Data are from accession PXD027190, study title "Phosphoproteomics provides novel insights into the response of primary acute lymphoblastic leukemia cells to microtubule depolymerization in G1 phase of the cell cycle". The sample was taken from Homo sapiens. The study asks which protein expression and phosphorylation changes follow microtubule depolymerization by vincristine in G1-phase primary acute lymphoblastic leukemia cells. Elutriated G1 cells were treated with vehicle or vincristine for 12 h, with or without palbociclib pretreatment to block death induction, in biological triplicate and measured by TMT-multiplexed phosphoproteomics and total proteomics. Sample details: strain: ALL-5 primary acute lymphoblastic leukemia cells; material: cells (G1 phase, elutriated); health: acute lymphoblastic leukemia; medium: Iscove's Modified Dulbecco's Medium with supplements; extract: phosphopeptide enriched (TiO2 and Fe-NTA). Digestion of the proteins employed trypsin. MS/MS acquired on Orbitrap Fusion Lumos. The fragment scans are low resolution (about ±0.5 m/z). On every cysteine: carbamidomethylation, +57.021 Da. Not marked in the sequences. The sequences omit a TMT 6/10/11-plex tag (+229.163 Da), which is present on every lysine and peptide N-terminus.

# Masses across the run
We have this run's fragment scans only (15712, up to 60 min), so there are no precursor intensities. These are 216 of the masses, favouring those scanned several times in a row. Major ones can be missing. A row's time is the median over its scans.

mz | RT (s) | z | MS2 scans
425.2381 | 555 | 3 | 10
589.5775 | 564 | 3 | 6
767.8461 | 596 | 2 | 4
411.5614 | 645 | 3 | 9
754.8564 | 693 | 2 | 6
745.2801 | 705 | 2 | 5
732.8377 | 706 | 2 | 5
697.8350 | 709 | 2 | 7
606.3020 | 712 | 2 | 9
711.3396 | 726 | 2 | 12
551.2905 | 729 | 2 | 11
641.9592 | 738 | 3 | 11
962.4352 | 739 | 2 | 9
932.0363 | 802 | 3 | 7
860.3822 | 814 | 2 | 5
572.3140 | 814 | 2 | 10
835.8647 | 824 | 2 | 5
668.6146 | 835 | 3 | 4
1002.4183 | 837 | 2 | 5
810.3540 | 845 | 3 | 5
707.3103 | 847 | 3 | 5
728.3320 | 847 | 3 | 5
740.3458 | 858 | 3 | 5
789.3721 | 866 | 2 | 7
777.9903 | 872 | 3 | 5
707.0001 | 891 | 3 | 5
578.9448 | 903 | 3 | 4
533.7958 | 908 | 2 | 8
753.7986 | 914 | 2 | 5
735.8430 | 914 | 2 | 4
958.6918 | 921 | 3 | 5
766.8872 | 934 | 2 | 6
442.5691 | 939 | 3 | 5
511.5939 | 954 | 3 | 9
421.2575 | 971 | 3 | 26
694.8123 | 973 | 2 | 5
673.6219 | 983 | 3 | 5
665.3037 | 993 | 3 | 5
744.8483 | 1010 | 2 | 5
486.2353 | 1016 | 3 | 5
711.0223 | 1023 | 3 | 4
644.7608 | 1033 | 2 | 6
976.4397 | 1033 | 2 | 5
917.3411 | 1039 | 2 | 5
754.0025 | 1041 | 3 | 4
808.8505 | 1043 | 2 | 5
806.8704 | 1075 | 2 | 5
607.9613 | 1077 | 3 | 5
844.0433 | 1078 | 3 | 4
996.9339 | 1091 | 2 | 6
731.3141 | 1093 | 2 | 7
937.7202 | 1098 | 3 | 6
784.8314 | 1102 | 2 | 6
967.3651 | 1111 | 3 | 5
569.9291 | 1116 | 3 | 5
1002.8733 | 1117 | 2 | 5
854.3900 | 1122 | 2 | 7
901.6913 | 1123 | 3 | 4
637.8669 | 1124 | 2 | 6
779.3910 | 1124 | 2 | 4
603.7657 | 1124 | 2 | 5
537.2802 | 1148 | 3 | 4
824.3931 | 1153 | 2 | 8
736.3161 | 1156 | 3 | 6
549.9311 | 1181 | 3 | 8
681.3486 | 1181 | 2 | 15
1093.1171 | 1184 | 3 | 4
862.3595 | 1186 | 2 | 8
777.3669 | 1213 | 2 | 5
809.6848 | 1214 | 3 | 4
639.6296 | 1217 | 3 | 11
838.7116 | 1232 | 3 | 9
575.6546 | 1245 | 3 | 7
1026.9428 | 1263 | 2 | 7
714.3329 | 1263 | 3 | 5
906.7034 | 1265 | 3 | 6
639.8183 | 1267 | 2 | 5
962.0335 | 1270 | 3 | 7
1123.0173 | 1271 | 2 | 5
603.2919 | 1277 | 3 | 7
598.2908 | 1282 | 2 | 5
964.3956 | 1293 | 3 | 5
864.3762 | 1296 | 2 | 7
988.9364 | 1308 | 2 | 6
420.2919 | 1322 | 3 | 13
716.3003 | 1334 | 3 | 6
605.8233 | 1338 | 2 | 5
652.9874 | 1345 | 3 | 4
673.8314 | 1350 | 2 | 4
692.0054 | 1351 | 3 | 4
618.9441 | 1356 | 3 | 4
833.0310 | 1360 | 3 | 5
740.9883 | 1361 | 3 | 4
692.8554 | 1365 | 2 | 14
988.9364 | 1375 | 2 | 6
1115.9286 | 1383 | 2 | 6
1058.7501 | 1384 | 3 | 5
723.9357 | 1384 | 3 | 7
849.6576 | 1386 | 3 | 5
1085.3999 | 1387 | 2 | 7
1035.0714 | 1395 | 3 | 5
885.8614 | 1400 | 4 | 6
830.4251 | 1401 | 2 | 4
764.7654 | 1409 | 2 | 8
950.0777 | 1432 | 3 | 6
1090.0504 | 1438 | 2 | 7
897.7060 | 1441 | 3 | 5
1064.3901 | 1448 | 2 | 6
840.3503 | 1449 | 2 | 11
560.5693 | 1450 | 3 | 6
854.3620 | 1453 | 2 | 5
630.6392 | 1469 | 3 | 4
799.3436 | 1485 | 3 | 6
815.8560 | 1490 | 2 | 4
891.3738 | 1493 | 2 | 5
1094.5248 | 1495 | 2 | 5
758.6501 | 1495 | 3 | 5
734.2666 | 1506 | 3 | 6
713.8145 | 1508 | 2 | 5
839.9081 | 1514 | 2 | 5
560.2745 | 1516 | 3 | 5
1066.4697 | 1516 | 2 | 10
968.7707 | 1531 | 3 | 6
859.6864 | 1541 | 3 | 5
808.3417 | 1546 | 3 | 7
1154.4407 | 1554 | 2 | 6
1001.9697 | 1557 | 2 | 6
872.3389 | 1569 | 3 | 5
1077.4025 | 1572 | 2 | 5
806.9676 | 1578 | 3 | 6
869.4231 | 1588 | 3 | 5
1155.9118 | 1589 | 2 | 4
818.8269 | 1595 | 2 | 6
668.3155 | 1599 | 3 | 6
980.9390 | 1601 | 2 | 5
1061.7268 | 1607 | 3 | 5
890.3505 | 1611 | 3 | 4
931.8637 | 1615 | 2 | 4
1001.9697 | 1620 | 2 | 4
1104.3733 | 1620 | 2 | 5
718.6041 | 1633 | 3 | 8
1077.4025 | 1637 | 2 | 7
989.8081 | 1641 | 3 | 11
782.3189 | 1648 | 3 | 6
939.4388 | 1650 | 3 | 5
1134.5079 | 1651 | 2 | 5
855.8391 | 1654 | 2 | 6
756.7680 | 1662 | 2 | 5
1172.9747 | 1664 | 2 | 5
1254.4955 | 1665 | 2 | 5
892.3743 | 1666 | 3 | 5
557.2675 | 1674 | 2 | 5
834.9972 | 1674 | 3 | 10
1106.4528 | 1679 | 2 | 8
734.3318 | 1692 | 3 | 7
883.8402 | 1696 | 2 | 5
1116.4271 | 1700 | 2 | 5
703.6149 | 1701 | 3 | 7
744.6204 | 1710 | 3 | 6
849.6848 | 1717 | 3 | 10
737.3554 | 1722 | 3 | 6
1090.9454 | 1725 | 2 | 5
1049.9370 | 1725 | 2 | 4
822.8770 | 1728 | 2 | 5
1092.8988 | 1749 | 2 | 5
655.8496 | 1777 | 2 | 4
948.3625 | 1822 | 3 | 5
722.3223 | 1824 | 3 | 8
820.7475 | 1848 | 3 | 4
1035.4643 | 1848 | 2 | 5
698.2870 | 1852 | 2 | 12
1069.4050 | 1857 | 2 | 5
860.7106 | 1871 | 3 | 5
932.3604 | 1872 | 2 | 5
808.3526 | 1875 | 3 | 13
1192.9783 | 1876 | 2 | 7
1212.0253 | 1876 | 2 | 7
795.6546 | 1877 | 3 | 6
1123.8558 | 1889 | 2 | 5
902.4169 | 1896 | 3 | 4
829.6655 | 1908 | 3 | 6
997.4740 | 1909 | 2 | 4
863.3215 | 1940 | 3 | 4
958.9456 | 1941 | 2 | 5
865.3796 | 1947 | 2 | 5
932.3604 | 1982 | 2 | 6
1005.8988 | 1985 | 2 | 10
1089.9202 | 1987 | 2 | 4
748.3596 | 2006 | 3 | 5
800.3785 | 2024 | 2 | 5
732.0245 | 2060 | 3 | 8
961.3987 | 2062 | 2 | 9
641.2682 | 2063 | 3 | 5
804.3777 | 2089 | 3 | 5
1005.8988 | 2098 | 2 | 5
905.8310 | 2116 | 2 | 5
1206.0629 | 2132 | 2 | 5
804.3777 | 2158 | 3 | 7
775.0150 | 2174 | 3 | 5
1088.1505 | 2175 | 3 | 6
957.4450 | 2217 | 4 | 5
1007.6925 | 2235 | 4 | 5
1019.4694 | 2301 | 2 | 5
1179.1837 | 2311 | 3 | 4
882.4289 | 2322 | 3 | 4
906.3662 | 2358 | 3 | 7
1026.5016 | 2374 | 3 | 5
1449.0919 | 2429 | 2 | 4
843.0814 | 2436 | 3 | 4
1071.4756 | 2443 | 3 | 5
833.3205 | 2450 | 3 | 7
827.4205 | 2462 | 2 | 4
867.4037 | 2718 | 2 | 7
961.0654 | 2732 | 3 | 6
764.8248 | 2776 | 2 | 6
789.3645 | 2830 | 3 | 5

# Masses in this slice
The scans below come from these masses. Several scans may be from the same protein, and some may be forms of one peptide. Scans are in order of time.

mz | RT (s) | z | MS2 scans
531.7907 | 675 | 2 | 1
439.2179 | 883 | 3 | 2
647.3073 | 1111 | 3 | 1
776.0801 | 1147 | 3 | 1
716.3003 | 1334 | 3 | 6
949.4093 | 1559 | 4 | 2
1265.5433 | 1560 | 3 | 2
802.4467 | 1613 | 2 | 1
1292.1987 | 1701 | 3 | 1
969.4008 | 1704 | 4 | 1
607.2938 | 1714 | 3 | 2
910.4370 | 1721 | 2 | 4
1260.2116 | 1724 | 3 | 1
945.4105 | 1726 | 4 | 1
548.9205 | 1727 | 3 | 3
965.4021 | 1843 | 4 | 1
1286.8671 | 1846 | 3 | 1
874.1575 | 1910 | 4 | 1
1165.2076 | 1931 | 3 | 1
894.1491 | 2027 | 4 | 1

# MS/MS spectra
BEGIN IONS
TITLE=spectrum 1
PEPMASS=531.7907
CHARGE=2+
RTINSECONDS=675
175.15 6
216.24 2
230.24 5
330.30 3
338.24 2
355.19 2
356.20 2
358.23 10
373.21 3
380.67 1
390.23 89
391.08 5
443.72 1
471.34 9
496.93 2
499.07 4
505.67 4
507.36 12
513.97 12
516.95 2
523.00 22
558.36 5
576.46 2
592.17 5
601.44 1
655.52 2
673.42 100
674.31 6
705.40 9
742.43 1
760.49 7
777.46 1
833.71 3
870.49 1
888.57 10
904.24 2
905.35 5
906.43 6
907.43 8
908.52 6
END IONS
Rank 1: QLSDSQR
Probability: 99%
Competing matches: -
From: Rho GTPase-activating protein 25 (ARHGAP25, P42331)
Fragment annotation:
ion	m/z
b_4	673.42
y_3	390.23
prec-18^2+	523.00
b_1	358.23
b_6	888.57
y_6	705.40
b_2	471.34
b_5	760.49
b_4 isotope	674.31
y_1	175.15
y_5	592.17
b_3	558.36
y_3 isotope	391.08
a_1	330.30
y_3-17	373.21
b_4-18	655.52
b_6-18	870.49
b_5-18	742.43

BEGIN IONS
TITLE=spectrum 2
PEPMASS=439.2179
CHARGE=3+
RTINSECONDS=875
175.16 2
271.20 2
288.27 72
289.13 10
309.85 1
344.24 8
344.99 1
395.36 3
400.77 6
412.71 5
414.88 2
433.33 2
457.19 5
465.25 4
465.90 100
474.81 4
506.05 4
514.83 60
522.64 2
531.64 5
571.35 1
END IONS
Rank 1: RTMS(+79.97)QDLR
Probability: 90%
Competing matches: RT(+79.97)MSQDLR - 5%
These differ only in where the modification sits.
From: Rho GTPase-activating protein 25 (ARHGAP25, P42331)
Fragment annotation (first sequence):
ion	m/z
y_7^2+ or b_6-98^2+	465.90
y_2	288.27
b_6^2+	514.83
b_4-98^2+	344.24
prec-18^3+	433.33
y_1	175.16

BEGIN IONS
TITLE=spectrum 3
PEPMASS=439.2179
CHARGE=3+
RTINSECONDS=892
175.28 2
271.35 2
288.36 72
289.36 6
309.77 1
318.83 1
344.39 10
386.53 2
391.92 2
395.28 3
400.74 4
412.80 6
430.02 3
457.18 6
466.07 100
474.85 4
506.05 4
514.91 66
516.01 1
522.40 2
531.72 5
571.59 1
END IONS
Same precursor as scan 2 and at about the same time. The peaks in common include scan 2's b_6^2+, y_1 and y_2.
Rank 1: RTMS(+79.97)QDLR
Probability: 90%
Competing matches: RT(+79.97)MSQDLR - 10%
These differ only in where the modification sits.
From: Rho GTPase-activating protein 25 (ARHGAP25, P42331)
Fragment annotation (first sequence):
ion	m/z
y_7^2+ or b_6-98^2+	466.07
y_2	288.36
b_6^2+	514.91
b_4-98^2+	344.39
b_7-98^2+	522.40
y_1	175.28
y_2-17	271.35

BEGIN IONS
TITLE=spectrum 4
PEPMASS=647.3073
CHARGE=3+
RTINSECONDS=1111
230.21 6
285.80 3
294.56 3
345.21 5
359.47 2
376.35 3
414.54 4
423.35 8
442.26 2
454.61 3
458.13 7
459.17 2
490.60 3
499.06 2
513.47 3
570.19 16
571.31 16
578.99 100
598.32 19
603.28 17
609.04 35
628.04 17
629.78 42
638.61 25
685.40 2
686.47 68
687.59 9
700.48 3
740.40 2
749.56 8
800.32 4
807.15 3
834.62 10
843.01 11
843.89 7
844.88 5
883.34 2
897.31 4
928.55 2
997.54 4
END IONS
Rank 1: DLLDNQS(+79.97)QEEQRR
Probability: 99%
Competing matches: -
From: Eukaryotic translation initiation factor 4 gamma 3 (EIF4G3, O43432)
Fragment annotation:
ion	m/z
y_9-98^2+	578.99
b_4	686.47
y_9^2+ or b_9-98^2+	628.04
b_8-18^2+	603.28
y_4-18	570.19
b_12-98^2+	834.62
b_4 isotope	687.59
y_6^2+	423.35
y_12-98^2+	749.56
b_1	345.21
b_5	800.32
b_7-98	997.54
y_4^2+	294.56
y_10^2+	685.40
b_6	928.55

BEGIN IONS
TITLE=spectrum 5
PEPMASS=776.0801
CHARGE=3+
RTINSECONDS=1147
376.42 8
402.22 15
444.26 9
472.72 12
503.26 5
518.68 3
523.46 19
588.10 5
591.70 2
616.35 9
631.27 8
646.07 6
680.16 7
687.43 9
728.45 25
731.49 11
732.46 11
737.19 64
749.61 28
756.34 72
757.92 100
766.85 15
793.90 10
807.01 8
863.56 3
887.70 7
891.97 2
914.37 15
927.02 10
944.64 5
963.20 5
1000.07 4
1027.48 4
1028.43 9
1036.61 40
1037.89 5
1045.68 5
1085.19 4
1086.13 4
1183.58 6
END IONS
Rank 1: GDTLAS(+79.97)PNSETGPGKK
Probability: 98%
Competing matches: -
From: Rho GTPase-activating protein 25 (ARHGAP25, P42331)
Fragment annotation:
ion	m/z
b_6-98	756.34
y_10^2+	737.19
y_6^2+	523.46
b_2	402.22
y_14-98^2+	914.37
y_5^2+	472.72
b_15-98^2+	927.02
b_4	616.35
y_4^2+	444.26
b_5	687.43
y_8^2+	631.27
y_12-98^2+	807.01
y_1	376.42
y_4	887.70
b_10-98	1183.58
y_5	944.64
y_7^2+	588.10
b_3	503.26
y_14^2+	963.20
y_6	1045.68
y_13-98^2+	863.56

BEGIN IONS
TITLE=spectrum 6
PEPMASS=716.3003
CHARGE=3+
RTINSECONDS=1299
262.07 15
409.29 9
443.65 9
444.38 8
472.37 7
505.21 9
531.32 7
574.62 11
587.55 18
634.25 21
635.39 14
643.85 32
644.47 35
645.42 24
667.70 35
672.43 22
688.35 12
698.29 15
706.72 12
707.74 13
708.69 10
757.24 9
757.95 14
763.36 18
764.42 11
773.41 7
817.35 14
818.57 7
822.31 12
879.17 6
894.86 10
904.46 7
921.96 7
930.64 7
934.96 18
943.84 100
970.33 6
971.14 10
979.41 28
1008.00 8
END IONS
Rank 1: TAENATS(+79.97)GETLEENEAGD
Probability: 75%
Competing matches: TAENATSGET(+79.97)LEENEAGD - 10%; none of these - 15%
These differ only in where the modification sits.
From: Proliferation-associated protein 2G4 (PA2G4, Q9UQ80)
Fragment annotation (first sequence):
ion	m/z
b_15^2+	943.84
b_11-98^2+	643.85
b_16^2+	979.41
y_6	634.25
b_10-98^2+	587.55
y_7	763.36
y_3	262.07
b_5-18	698.29
b_6	817.35
a_5	688.35
b_13^2+	822.31
y_7 isotope	764.42
b_15-98^2+	894.86
y_5	505.21
b_12^2+	757.24
b_8-98^2+	472.37
b_3	531.32
b_14^2+	879.17

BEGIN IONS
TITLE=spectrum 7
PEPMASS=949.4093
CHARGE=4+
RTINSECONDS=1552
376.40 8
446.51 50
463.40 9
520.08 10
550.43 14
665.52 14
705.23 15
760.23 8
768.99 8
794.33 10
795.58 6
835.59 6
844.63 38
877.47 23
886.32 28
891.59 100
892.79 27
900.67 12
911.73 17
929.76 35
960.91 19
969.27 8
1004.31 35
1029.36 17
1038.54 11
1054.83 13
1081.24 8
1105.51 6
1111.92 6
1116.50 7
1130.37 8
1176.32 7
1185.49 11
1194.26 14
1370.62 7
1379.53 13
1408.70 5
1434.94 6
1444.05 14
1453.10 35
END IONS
Rank 1: T(+79.97)DSFSSM(+15.99)TSDSDTTSPTGQQPSDAFPEDSSK
Probability: 20%
Competing matches: TDS(+79.97)FSSM(+15.99)TSDSDTTSPTGQQPSDAFPEDSSK - 15%; TDSFSSM(+15.99)TSDSDTTS(+79.97)PTGQQPSDAFPEDSSK - 15%; TDSFS(+79.97)SM(+15.99)TSDSDTTSPTGQQPSDAFPEDSSK - 10%; none of these - 40%
These differ only in where the modification sits.
From: Rho GTPase-activating protein 25 (ARHGAP25, P42331), if the peptide is right
Fragment annotation (first sequence):
ion	m/z
y_6	891.59
y_6^2+	446.51
b_13^2+	844.63
y_17^2+	1004.31
b_15-18^2+	929.76
y_6 isotope	892.79
y_16^2+	960.91
y_11^2+	705.23
b_20^2+	1194.26
y_3	550.43
y_4	665.52
y_18^2+	1054.83
b_24^2+	1379.53
y_7	1038.54
y_7^2+	520.08
y_5	794.33
y_2	463.40
b_4	760.23
b_19^2+	1130.37
y_12^2+	768.99
y_1	376.40
y_19^2+	1105.51
y_11	1408.70

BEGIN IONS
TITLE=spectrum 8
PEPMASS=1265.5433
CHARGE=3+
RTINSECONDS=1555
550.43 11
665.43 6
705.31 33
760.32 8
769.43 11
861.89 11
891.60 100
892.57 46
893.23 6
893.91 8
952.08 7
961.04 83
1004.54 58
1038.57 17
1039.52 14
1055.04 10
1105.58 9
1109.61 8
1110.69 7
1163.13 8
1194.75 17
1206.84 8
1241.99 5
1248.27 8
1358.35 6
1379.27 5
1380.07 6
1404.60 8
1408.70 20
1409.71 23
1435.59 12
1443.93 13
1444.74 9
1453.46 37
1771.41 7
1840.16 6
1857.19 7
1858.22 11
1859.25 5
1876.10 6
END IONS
Rank 1: TDSFSSM(+15.99)TSDSDTTS(+79.97)PTGQQPSDAFPEDSSK
Probability: 30%
Competing matches: TDS(+79.97)FSSM(+15.99)TSDSDTTSPTGQQPSDAFPEDSSK - 15%; TDSFS(+79.97)SM(+15.99)TSDSDTTSPTGQQPSDAFPEDSSK - 10%; TDSFSS(+79.97)M(+15.99)TSDSDTTSPTGQQPSDAFPEDSSK - 5%; none of these - 40%
These differ only in where the modification sits.
From: Rho GTPase-activating protein 25 (ARHGAP25, P42331), if the peptide is right
Fragment annotation (first sequence):
ion	m/z
y_6	891.60
y_6 isotope	892.57
y_11^2+	705.31
y_11	1408.70
y_7	1038.57
y_3	550.43
y_14^2+	861.89
y_8	1109.61
y_8 isotope	1110.69
y_4	665.43
b_24^2+	1379.27

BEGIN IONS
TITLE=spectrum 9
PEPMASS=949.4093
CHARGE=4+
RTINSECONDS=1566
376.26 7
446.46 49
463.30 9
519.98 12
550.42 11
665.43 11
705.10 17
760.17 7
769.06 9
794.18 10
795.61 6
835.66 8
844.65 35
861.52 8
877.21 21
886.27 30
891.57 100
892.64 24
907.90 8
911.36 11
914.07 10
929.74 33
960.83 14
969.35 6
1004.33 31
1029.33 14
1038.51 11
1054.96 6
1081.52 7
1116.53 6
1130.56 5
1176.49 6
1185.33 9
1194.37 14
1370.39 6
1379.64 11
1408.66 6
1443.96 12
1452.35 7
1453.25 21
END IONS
Rank 1: T(+79.97)DSFSSM(+15.99)TSDSDTTSPTGQQPSDAFPEDSSK
Probability: 35%
Competing matches: TDS(+79.97)FSSM(+15.99)TSDSDTTSPTGQQPSDAFPEDSSK - 15%; TDSFSSM(+15.99)TSDSDTTS(+79.97)PTGQQPSDAFPEDSSK - 10%; TDSFS(+79.97)SM(+15.99)TSDSDTTSPTGQQPSDAFPEDSSK - 10%; none of these - 30%
These differ only in where the modification sits.
From: Rho GTPase-activating protein 25 (ARHGAP25, P42331), if the peptide is right
Fragment annotation (first sequence):
ion	m/z
y_6	891.57
y_6^2+	446.46
b_13^2+	844.65
b_15-18^2+	929.74
y_17^2+	1004.33
y_6 isotope	892.64
y_11^2+	705.10
b_20^2+	1194.37
y_16^2+	960.83
y_7^2+	519.98
y_3	550.42
y_4	665.43
y_7	1038.51
y_5 or b_12^2+	794.18
b_20-18^2+	1185.33
y_12^2+	769.06
y_2	463.30
y_14^2+	861.52
b_7	1081.52
y_1	376.26
b_26-98^2+	1452.35
b_4	760.17
y_11	1408.66
y_18^2+	1054.96

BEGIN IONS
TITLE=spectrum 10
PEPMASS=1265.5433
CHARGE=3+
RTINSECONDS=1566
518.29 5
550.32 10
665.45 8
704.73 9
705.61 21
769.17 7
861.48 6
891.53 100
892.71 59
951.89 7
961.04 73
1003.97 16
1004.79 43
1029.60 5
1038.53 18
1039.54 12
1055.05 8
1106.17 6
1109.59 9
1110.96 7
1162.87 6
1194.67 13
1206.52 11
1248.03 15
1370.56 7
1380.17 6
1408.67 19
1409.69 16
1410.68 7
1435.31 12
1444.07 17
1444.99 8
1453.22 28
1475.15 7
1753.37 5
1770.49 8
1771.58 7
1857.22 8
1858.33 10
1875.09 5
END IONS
Rank 1: TDSFSSM(+15.99)TSDS(+79.97)DTTSPTGQQPSDAFPEDSSK
Probability: 15%
Competing matches: TDSFSS(+79.97)M(+15.99)TSDSDTTSPTGQQPSDAFPEDSSK - 10%; TDSFS(+79.97)SM(+15.99)TSDSDTTSPTGQQPSDAFPEDSSK - 10%; TDSFSSM(+15.99)TS(+79.97)DSDTTSPTGQQPSDAFPEDSSK - 10%; none of these - 55%
These differ only in where the modification sits.
From: Rho GTPase-activating protein 25 (ARHGAP25, P42331), if the peptide is right
Fragment annotation (first sequence):
ion	m/z
y_6	891.53
y_6 isotope	892.71
y_11	1408.67
y_7	1038.53
b_25-18^2+ or b_25-17^2+	1444.07
y_11 isotope	1409.69
y_17^2+	1003.97
y_7 isotope	1039.54
y_9-18	1206.52
y_3	550.32
y_8	1109.59
y_11^2+	704.73
y_4	665.45
y_12^2+	769.17
y_20^2+	1162.87
y_14^2+	861.48

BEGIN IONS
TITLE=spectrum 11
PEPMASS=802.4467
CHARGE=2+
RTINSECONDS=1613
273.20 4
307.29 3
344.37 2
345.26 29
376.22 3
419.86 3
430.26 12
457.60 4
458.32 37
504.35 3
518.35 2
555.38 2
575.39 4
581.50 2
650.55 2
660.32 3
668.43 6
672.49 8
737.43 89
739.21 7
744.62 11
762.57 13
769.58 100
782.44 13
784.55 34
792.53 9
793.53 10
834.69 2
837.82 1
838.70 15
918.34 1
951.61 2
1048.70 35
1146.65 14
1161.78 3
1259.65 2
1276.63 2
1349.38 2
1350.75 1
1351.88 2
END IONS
Rank 1: DIPLS(+79.97)PPAQK
Probability: 99%
Competing matches: -
From: Rho GTPase-activating protein 25 (ARHGAP25, P42331)
Fragment annotation:
ion	m/z
y_5	769.58
b_5-98	737.43
b_2	458.32
y_8-98	1048.70
b_1	345.26
y_6-98	838.70
y_8	1146.65
a_2	430.26
prec-18^2+	793.53
y_4	672.49
b_4	668.43
y_3	575.39
y_1	376.22
y_2	504.35
y_9-98	1161.78
y_6-98^2+	419.86
y_9-98^2+	581.50
y_9	1259.65
b_4-18	650.55
y_7-98	951.61
b_3	555.38

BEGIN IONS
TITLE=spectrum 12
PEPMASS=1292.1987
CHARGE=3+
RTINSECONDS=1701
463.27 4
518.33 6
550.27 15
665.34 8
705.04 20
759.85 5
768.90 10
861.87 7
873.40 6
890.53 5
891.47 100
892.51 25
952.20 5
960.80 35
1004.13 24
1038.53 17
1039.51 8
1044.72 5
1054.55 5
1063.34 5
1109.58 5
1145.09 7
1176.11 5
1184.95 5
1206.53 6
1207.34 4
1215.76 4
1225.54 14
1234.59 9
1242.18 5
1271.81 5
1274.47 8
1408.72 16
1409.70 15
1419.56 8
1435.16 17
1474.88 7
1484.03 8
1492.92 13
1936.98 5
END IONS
Rank 1: unidentified

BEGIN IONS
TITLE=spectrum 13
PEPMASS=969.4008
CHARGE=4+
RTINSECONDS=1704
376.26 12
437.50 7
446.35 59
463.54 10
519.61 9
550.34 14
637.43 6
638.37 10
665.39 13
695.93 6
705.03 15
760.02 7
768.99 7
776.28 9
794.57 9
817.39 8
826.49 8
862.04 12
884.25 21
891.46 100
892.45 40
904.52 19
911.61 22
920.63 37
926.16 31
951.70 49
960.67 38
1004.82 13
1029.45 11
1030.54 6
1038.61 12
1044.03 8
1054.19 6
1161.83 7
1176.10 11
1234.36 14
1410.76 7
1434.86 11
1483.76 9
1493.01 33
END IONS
Rank 1: T(+79.97)DSFSSM(+15.99)TS(+79.97)DSDTTSPTGQQPSDAFPEDSSK
Probability: 5%
Competing matches: T(+79.97)DSFSS(+79.97)M(+15.99)TSDSDTTSPTGQQPSDAFPEDSSK - 5%; T(+79.97)DSFS(+79.97)SM(+15.99)TSDSDTTSPTGQQPSDAFPEDSSK - 5%; T(+79.97)DS(+79.97)FSSM(+15.99)TSDSDTTSPTGQQPSDAFPEDSSK - 5%; none of these - 80%
These differ only in where the modification sits.
From: Rho GTPase-activating protein 25 (ARHGAP25, P42331), if the peptide is right
Fragment annotation (first sequence):
ion	m/z
y_6	891.46
y_6^2+ or y_2-17	446.35
y_16-18^2+	951.70
y_6 isotope	892.45
y_16^2+	960.67
b_25^2+	1493.01
y_11^2+	705.03
y_3	550.34
b_20^2+	1234.36
y_4	665.39
y_7	1038.61
y_1	376.26
y_5	794.57
b_11^2+ or y_5-18	776.28
b_25-18^2+	1483.76
y_12^2+	768.99
y_12-18^2+	760.02
y_11-18^2+	695.93

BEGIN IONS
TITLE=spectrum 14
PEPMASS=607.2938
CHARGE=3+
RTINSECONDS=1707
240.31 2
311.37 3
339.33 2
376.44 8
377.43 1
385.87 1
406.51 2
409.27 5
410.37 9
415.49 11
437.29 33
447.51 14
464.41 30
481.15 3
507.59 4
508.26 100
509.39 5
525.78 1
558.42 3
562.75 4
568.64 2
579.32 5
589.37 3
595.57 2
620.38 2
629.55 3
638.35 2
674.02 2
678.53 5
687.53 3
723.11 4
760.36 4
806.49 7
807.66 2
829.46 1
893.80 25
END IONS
Rank 1: NEFWSPS(+79.97)SEAK
Probability: 50%
Competing matches: NEFWSPSS(+79.97)EAK - 30%; NEFWS(+79.97)PSSEAK - 15%
These differ only in where the modification sits.
From: Rho GTPase-activating protein 25 (ARHGAP25, P42331)
Fragment annotation (first sequence):
ion	m/z
y_6^2+	464.41
b_5	893.80
y_2 or b_5^2+	447.51
y_6-98^2+	415.49
y_1	376.44
b_4	806.49
b_7^2+	579.32
b_9-18^2+	678.53
b_10^2+	723.11
y_3-18	558.42
b_9^2+	687.53
b_3	620.38
b_10-98^2+	674.02
b_9-98^2+	638.35
b_4 isotope	807.66
y_1 isotope	377.43
y_6-98	829.46

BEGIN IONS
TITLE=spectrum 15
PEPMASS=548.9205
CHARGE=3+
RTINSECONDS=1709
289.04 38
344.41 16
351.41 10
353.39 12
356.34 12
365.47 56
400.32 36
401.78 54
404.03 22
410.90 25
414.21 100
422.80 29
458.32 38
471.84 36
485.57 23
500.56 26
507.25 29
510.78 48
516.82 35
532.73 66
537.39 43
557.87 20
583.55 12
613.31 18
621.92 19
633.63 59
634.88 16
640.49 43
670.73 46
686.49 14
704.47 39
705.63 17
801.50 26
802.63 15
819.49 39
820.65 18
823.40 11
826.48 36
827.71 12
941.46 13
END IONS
Rank 1: SS(+79.97)VGWDATEDLR
Probability: 75%
Competing matches: S(+79.97)SVGWDATEDLR - 25%
These differ only in where the modification sits.
From: Rho GTPase-activating protein 25 (ARHGAP25, P42331)
Fragment annotation (first sequence):
ion	m/z
y_5	633.63
b_4	640.49
y_6	704.47
y_7	819.49
b_5	826.48
b_3-98	485.57
b_9^2+	621.92
y_7 isotope	820.65
y_6 isotope	705.63
b_6	941.46
b_3	583.55

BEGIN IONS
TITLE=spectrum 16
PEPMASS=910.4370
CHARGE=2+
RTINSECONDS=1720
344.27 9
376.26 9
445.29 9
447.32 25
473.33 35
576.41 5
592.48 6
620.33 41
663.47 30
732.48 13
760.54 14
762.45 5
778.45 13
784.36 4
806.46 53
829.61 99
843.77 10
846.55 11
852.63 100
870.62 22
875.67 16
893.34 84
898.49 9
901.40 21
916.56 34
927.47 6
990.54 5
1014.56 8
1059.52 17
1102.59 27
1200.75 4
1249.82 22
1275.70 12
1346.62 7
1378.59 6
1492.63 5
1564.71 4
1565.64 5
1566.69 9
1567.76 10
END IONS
Rank 1: NEFWSPS(+79.97)SEAK
Probability: 90%
Competing matches: NEFWSPSS(+79.97)EAK - 5%
These differ only in where the modification sits.
From: Rho GTPase-activating protein 25 (ARHGAP25, P42331)
Fragment annotation (first sequence):
ion	m/z
y_6-98	829.61
b_5	893.34
b_4	806.46
b_3	620.33
b_2	473.33
y_7-98	916.56
y_4	663.47
y_8-98	1102.59
y_2	447.32
y_9-98	1249.82
prec-18^2+	901.40
b_7-98	1059.52
a_4	778.45
y_5-98	732.48
b_9-98	1275.70
y_1	376.26
b_1	344.27
a_2	445.29
y_7	1014.56
b_10-98	1346.62
y_6	927.47
y_10-98	1378.59
y_3	576.41
b_6	990.54
y_8	1200.75

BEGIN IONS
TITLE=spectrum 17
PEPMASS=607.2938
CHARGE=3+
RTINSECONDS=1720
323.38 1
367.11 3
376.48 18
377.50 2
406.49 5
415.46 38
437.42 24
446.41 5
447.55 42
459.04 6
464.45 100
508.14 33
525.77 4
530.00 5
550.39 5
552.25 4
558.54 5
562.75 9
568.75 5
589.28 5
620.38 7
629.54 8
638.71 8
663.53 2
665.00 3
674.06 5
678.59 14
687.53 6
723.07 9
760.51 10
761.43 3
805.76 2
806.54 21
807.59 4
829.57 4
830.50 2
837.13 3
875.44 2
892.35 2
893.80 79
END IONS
Same neutral mass as scan 16, in a different charge state and at about the same time. The peaks in common include that scan's b_3, b_4, b_5, y_1 and y_4.
Rank 1: NEFWSPS(+79.97)SEAK
Probability: 60%
Competing matches: NEFWSPSS(+79.97)EAK - 30%; NEFWS(+79.97)PSSEAK - 5%
These differ only in where the modification sits.
From: Rho GTPase-activating protein 25 (ARHGAP25, P42331)
Fragment annotation (first sequence):
ion	m/z
y_6^2+	464.45
b_5	893.80
y_2 or b_5^2+	447.55
y_6-98^2+ or y_5^2+	415.46
y_7^2+	508.14
b_4	806.54
y_1	376.48
b_9-18^2+	678.59
b_10^2+	723.07
b_9-98^2+	638.71
b_3	620.38
b_9^2+	687.53
y_7-98^2+	459.04
b_10-98^2+	674.06
y_3-18	558.54
y_8-98^2+	552.25
y_6-98	829.57
b_4 isotope	807.59
y_5-98^2+	367.11
y_4	663.53
y_1 isotope	377.50

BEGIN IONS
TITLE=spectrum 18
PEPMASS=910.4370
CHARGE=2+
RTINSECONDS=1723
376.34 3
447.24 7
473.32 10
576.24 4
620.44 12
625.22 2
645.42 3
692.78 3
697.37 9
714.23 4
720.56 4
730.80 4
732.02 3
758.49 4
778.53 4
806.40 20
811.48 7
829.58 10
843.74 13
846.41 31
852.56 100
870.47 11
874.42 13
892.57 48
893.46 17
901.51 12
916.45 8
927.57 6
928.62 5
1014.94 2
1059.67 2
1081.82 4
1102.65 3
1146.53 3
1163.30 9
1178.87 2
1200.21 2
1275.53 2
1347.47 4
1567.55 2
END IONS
The same precursor as scan 16 and at about the same time. A modification may sit on another residue here, which would move the fragments between the two sites. The peaks in common include that scan's b_2, b_3, b_4, y_1, y_2, y_3 and y_6.
Rank 1: NEFWSPSS(+79.97)EAK
Probability: 65%
Competing matches: NEFWSPS(+79.97)SEAK - 30%
These differ only in where the modification sits.
From: Rho GTPase-activating protein 25 (ARHGAP25, P42331)
Fragment annotation (first sequence):
ion	m/z
b_4	806.40
prec-18^2+	901.51
b_3	620.44
y_6-98	829.58
b_2	473.32
y_7-98	916.45
y_2	447.24
y_6	927.57
y_9	1347.47
y_3	576.24
a_4	778.53
y_8-98	1102.65
y_1	376.34
b_8-98	1146.53
y_4-98	645.42
b_9-98	1275.53
b_7-18	1059.67

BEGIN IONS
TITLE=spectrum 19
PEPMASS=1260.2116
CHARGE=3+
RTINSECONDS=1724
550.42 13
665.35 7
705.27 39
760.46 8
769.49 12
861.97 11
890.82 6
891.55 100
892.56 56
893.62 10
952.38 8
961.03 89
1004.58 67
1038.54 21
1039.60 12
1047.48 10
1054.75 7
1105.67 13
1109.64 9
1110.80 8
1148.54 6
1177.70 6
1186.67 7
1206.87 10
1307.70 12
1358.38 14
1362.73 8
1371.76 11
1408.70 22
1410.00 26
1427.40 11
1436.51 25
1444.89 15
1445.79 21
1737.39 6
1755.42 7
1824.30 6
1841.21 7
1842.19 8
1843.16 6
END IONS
Rank 1: TDSFSSMTSDSDTTS(+79.97)PTGQQPSDAFPEDSSK
Probability: 15%
Competing matches: TDS(+79.97)FSSMTSDSDTTSPTGQQPSDAFPEDSSK - 15%; TDSFS(+79.97)SMTSDSDTTSPTGQQPSDAFPEDSSK - 10%; TDSFSS(+79.97)MTSDSDTTSPTGQQPSDAFPEDSSK - 5%; none of these - 55%
These differ only in where the modification sits.
From: Rho GTPase-activating protein 25 (ARHGAP25, P42331), if the peptide is right
Fragment annotation (first sequence):
ion	m/z
y_6	891.55
y_6 isotope	892.56
y_11^2+	705.27
y_11	1408.70
y_7	1038.54
b_25^2+	1444.89
y_3	550.42
y_7 isotope	1039.60
y_8	1109.64
y_8 isotope	1110.80
y_4	665.35

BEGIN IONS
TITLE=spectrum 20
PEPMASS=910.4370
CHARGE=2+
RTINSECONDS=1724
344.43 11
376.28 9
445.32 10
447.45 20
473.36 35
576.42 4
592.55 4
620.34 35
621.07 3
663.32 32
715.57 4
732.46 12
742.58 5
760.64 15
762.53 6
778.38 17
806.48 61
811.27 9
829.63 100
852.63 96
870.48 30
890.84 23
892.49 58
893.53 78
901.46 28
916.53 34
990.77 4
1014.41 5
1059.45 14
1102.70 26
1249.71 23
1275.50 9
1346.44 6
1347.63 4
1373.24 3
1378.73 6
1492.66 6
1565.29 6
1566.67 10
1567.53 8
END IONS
The same precursor as scan 16 and at about the same time. The peaks in common include scan 16's b_4, b_5, b_6, y_1, y_2, y_3, y_4 and y_7.
Rank 1: NEFWSPS(+79.97)SEAK
Probability: 95%
Competing matches: NEFWSPSS(+79.97)EAK - 5%
These differ only in where the modification sits.
From: Rho GTPase-activating protein 25 (ARHGAP25, P42331)
Fragment annotation (first sequence):
ion	m/z
y_6-98	829.63
b_5	893.53
b_4	806.48
b_3	620.34
b_2	473.36
y_7-98	916.53
y_4	663.32
prec-18^2+	901.46
y_8-98	1102.70
y_9-98	1249.71
y_2	447.45
a_4	778.38
b_7-98	1059.45
y_5-98	732.46
b_1	344.43
a_2	445.32
b_9-98	1275.50
y_1	376.28
y_10-98	1378.73
y_7	1014.41
a_3	592.55
y_3	576.42
b_6	990.77

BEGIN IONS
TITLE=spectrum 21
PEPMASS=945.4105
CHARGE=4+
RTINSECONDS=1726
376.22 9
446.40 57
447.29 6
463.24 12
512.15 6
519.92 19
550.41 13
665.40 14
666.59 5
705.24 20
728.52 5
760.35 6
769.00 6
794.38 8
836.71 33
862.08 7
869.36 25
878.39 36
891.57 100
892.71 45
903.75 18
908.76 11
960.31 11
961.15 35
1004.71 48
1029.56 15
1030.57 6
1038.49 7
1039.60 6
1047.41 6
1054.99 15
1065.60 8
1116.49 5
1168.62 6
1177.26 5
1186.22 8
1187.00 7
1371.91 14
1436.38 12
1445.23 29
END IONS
Rank 1: T(+79.97)DSFSSMTSDSDTTSPTGQQPSDAFPEDSSK
Probability: 30%
Competing matches: TDS(+79.97)FSSMTSDSDTTSPTGQQPSDAFPEDSSK - 20%; TDSFSSMTSDSDTTS(+79.97)PTGQQPSDAFPEDSSK - 10%; TDSFS(+79.97)SMTSDSDTTSPTGQQPSDAFPEDSSK - 10%; none of these - 30%
These differ only in where the modification sits.
From: Rho GTPase-activating protein 25 (ARHGAP25, P42331), if the peptide is right
Fragment annotation (first sequence):
ion	m/z
y_6	891.57
y_6^2+ or y_2-17	446.40
y_6 isotope	892.71
y_11^2+	705.24
y_7^2+	519.92
b_17^2+	1029.56
y_18^2+	1054.99
y_4	665.40
y_3	550.41
y_2	463.24
y_16^2+	960.31
y_1	376.22
b_7	1065.60
y_5	794.38
y_7	1038.49
b_7-18	1047.41
y_7 isotope	1039.60
b_4	760.35
y_12^2+	769.00
b_11^2+	728.52
y_4 isotope	666.59
b_20-18^2+	1177.26

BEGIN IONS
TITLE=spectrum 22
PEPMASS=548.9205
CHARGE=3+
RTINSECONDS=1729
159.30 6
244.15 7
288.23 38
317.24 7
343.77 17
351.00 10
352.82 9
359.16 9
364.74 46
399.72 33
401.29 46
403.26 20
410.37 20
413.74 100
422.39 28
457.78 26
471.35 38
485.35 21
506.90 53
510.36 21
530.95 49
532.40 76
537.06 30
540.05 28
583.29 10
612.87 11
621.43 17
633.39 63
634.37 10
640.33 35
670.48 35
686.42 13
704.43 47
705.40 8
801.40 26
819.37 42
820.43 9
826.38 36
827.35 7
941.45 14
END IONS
Rank 1: SS(+79.97)VGWDATEDLR
Probability: 50%
Competing matches: S(+79.97)SVGWDATEDLR - 45%
These differ only in where the modification sits.
From: Rho GTPase-activating protein 25 (ARHGAP25, P42331)
Fragment annotation (first sequence):
ion	m/z
y_4	532.40
y_5	633.39
b_7^2+	506.90
y_6	704.43
y_7	819.37
y_2	288.23
b_6^2+	471.35
b_5	826.38
b_4	640.33
b_10-18^2+	670.48
b_6-98^2+	422.39
y_7-18	801.40
b_7-98^2+	457.78
b_3-98	485.35
y_7^2+	410.37
y_3	403.26
y_6-18^2+	343.77
b_6	941.45
y_6-18	686.42
b_9-18^2+	612.87
b_3	583.29
y_5 isotope	634.37
y_6^2+	352.82
y_7 isotope	820.43
y_6 isotope	705.40
b_5 isotope	827.35
b_1	317.24

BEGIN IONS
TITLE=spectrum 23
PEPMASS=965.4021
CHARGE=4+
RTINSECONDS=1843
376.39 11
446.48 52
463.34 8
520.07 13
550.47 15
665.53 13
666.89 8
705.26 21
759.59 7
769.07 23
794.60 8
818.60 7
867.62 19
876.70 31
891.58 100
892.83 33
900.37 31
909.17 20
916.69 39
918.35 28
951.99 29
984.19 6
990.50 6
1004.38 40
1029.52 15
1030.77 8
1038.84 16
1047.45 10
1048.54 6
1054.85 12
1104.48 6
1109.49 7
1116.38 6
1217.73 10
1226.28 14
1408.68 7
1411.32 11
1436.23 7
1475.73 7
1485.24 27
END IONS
Rank 1: T(+79.97)DSFSSMTSDSDTTS(+79.97)PTGQQPSDAFPEDSSK
Probability: 10%
Competing matches: T(+79.97)DS(+79.97)FSSMTSDSDTTSPTGQQPSDAFPEDSSK - 10%; T(+79.97)DSFS(+79.97)SMTSDSDTTSPTGQQPSDAFPEDSSK - 5%; T(+79.97)DSFSS(+79.97)MTSDSDTTSPTGQQPSDAFPEDSSK - 5%; none of these - 70%
These differ only in where the modification sits.
From: Rho GTPase-activating protein 25 (ARHGAP25, P42331), if the peptide is right
Fragment annotation (first sequence):
ion	m/z
y_6	891.58
y_6^2+	446.48
y_12^2+	769.07
y_11^2+	705.26
y_3	550.47
b_20^2+	1226.28
y_7^2+	520.07
y_4	665.53
b_24^2+	1411.32
y_1	376.39
b_7-18	1047.45
y_5	794.60
y_2	463.34
y_11	1408.68
b_25-18^2+	1475.73
b_7-18 isotope	1048.54

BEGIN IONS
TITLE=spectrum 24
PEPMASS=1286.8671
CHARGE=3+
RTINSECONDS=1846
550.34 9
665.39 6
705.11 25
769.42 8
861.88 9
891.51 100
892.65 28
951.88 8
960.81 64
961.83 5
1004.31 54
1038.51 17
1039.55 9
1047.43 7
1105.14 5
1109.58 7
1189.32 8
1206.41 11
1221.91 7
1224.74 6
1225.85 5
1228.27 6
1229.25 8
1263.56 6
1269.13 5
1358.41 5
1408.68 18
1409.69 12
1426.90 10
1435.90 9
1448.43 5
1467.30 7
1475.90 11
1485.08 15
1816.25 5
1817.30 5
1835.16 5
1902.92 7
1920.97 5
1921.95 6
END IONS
Rank 1: TDS(+79.97)FSS(+79.97)MTSDSDTTSPTGQQPSDAFPEDSSK
Probability: 15%
Competing matches: TDS(+79.97)FS(+79.97)SMTSDSDTTSPTGQQPSDAFPEDSSK - 15%; TDSFS(+79.97)S(+79.97)MTSDSDTTSPTGQQPSDAFPEDSSK - 15%; none of these - 55%
These differ only in where the modification sits.
From: Rho GTPase-activating protein 25 (ARHGAP25, P42331), if the peptide is right
Fragment annotation (first sequence):
ion	m/z
y_6	891.51
y_16^2+	960.81
y_17^2+	1004.31
y_6 isotope	892.65
y_11^2+	705.11
y_11	1408.68
y_7	1038.51
y_11 isotope	1409.69
y_21^2+	1206.41
b_25-18^2+	1475.90
y_3	550.34
y_14^2+	861.88
y_7 isotope	1039.55
b_25-98^2+	1435.90
b_7-98	1047.43
y_16-17	1902.92
y_8	1109.58
y_22^2+	1263.56
y_9	1224.74
y_4	665.39
y_9 isotope	1225.85
b_22-98^2+	1269.13
b_10	1448.43
y_19^2+	1105.14

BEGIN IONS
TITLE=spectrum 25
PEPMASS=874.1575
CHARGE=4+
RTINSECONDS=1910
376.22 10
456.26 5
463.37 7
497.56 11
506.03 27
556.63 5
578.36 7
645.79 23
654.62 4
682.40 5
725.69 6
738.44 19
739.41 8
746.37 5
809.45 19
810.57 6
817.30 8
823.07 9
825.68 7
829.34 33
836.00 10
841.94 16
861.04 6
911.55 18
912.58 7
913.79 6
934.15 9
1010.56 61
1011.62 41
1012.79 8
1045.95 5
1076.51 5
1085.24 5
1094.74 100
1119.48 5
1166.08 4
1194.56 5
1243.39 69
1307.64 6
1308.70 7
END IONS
Rank 1: TSTYDNVPSLPGS(+79.97)PGEEASALSSQACDSK
Probability: 45%
Competing matches: TSTYDNVPSLPGSPGEEAS(+79.97)ALSSQACDSK - 15%; TSTYDNVPSLPGSPGEEASALS(+79.97)SQACDSK - 15%; TSTYDNVPSLPGSPGEEASALSS(+79.97)QACDSK - 10%
These differ only in where the modification sits.
From: Rho GTPase-activating protein 25 (ARHGAP25, P42331)
Fragment annotation (first sequence):
ion	m/z
y_23-98^2+	1243.39
b_7	1010.56
b_7 isotope	1011.62
b_7^2+	506.03
y_4	738.44
y_5	809.45
b_6	911.55
y_1	376.22
y_4 isotope	739.41
y_3	578.36
b_6 isotope	912.58
y_2	463.37
y_5 isotope	810.57
b_10	1307.64
b_4	682.40

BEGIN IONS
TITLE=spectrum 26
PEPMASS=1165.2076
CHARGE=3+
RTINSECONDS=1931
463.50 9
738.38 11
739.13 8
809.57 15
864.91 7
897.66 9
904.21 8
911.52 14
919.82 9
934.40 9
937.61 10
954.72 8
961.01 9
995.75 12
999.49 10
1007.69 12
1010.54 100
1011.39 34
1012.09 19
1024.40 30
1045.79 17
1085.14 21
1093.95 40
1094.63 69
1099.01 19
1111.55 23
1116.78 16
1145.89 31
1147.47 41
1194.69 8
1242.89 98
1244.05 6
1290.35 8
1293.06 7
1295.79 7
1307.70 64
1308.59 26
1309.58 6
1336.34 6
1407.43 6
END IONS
Rank 1: TSTYDNVPSLPGS(+79.97)PGEEASALSSQACDSK
Probability: 75%
Competing matches: TSTYDNVPSLPGSPGEEAS(+79.97)ALSSQACDSK - 15%
These differ only in where the modification sits.
From: Rho GTPase-activating protein 25 (ARHGAP25, P42331)
Fragment annotation (first sequence):
ion	m/z
b_7	1010.54
y_22^2+	1242.89
b_10	1307.70
y_19^2+	1093.95
b_7 isotope	1011.39
y_7	1024.40
b_10 isotope	1308.59
y_8	1111.55
y_19-18^2+	1085.14
b_17-18^2+	1012.09
y_18^2+	1045.79
y_5	809.57
b_6	911.52
b_18-98^2+	1007.69
y_4	738.38
y_6	937.61
b_9	1194.69
y_10	1295.79

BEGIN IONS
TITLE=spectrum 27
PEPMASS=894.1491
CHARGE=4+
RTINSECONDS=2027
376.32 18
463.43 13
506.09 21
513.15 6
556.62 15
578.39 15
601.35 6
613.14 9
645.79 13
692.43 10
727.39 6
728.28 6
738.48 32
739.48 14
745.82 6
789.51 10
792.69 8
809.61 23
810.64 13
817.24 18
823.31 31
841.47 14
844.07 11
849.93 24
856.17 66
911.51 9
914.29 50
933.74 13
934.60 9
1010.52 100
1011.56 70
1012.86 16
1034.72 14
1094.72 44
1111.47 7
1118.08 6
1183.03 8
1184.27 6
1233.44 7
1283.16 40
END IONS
Rank 1: TSTYDNVPS(+79.97)LPGS(+79.97)PGEEASALSSQACDSK
Probability: 60%
Competing matches: TSTYDNVPSLPGS(+79.97)PGEEAS(+79.97)ALSSQACDSK - 15%; TSTYDNVPS(+79.97)LPGSPGEEAS(+79.97)ALSSQACDSK - 5%; none of these - 20%
These differ only in where the modification sits.
From: Rho GTPase-activating protein 25 (ARHGAP25, P42331), if the peptide is right
Fragment annotation (first sequence):
ion	m/z
b_7	1010.52
b_7 isotope	1011.56
y_14^2+	856.17
y_4	738.48
y_5	809.61
y_1	376.32
y_3	578.39
y_8^2+	556.62
y_4 isotope	739.48
y_16^2+	933.74
y_5 isotope	810.64
y_2	463.43
b_6	911.51
y_9^2+	613.14
b_21-98^2+	1183.03
y_22-98^2+	1233.44
y_8	1111.47
y_12^2+	727.39
y_7^2+	513.15

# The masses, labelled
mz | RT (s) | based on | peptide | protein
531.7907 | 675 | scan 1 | QLSDSQR | ARHGAP25
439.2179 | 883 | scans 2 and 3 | RTMS(+79.97)QDLR (site uncertain) | ARHGAP25
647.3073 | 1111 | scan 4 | DLLDNQS(+79.97)QEEQRR | EIF4G3
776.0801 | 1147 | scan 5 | GDTLAS(+79.97)PNSETGPGKK | ARHGAP25
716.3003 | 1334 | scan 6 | TAENATS(+79.97)GETLEENEAGD (site uncertain) | PA2G4
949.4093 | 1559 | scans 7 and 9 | T(+79.97)DSFSSM(+15.99)TSDSDTTSPTGQQPSDAFPEDSSK (only a guess) | ARHGAP25, if the peptide is right
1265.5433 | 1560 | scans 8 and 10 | TDSFSSM(+15.99)TSDSDTTS(+79.97)PTGQQPSDAFPEDSSK (only a guess) | ARHGAP25, if the peptide is right
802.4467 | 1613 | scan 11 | DIPLS(+79.97)PPAQK | ARHGAP25
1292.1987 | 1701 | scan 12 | unassigned | -
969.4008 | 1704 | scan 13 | T(+79.97)DSFSSM(+15.99)TS(+79.97)DSDTTSPTGQQPSDAFPEDSSK (only a guess) | ARHGAP25, if the peptide is right
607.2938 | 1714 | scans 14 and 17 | NEFWSPS(+79.97)SEAK (site uncertain) | ARHGAP25
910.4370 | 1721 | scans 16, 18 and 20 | NEFWSPS(+79.97)SEAK (site uncertain) | ARHGAP25
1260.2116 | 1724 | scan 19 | TDSFSSMTSDSDTTS(+79.97)PTGQQPSDAFPEDSSK (only a guess) | ARHGAP25, if the peptide is right
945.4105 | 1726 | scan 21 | T(+79.97)DSFSSMTSDSDTTSPTGQQPSDAFPEDSSK (only a guess) | ARHGAP25, if the peptide is right
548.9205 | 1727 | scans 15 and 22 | SS(+79.97)VGWDATEDLR (site uncertain) | ARHGAP25
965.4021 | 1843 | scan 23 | T(+79.97)DSFSSMTSDSDTTS(+79.97)PTGQQPSDAFPEDSSK (only a guess) | ARHGAP25, if the peptide is right
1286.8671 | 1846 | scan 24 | TDS(+79.97)FSS(+79.97)MTSDSDTTSPTGQQPSDAFPEDSSK (only a guess) | ARHGAP25, if the peptide is right
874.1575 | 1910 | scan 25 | TSTYDNVPSLPGS(+79.97)PGEEASALSSQACDSK (site uncertain) | ARHGAP25
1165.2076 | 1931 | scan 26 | TSTYDNVPSLPGS(+79.97)PGEEASALSSQACDSK (site uncertain) | ARHGAP25
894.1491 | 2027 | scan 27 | TSTYDNVPS(+79.97)LPGS(+79.97)PGEEASALSSQACDSK (uncertain) | ARHGAP25, if the peptide is right

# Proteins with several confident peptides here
- Scans 1, 2, 3, 5, 11, 14, 15, 16, 17, 18, 20, 22, 25 and 26: 7 peptides of Rho GTPase-activating protein 25 (ARHGAP25, P42331). These scans cover residues 358-367, 378-389, 467-477 and 484-543 of its 645 residues. Scans 7, 8, 9, 10, 13, 19, 21, 23, 24 and 27 may belong here too.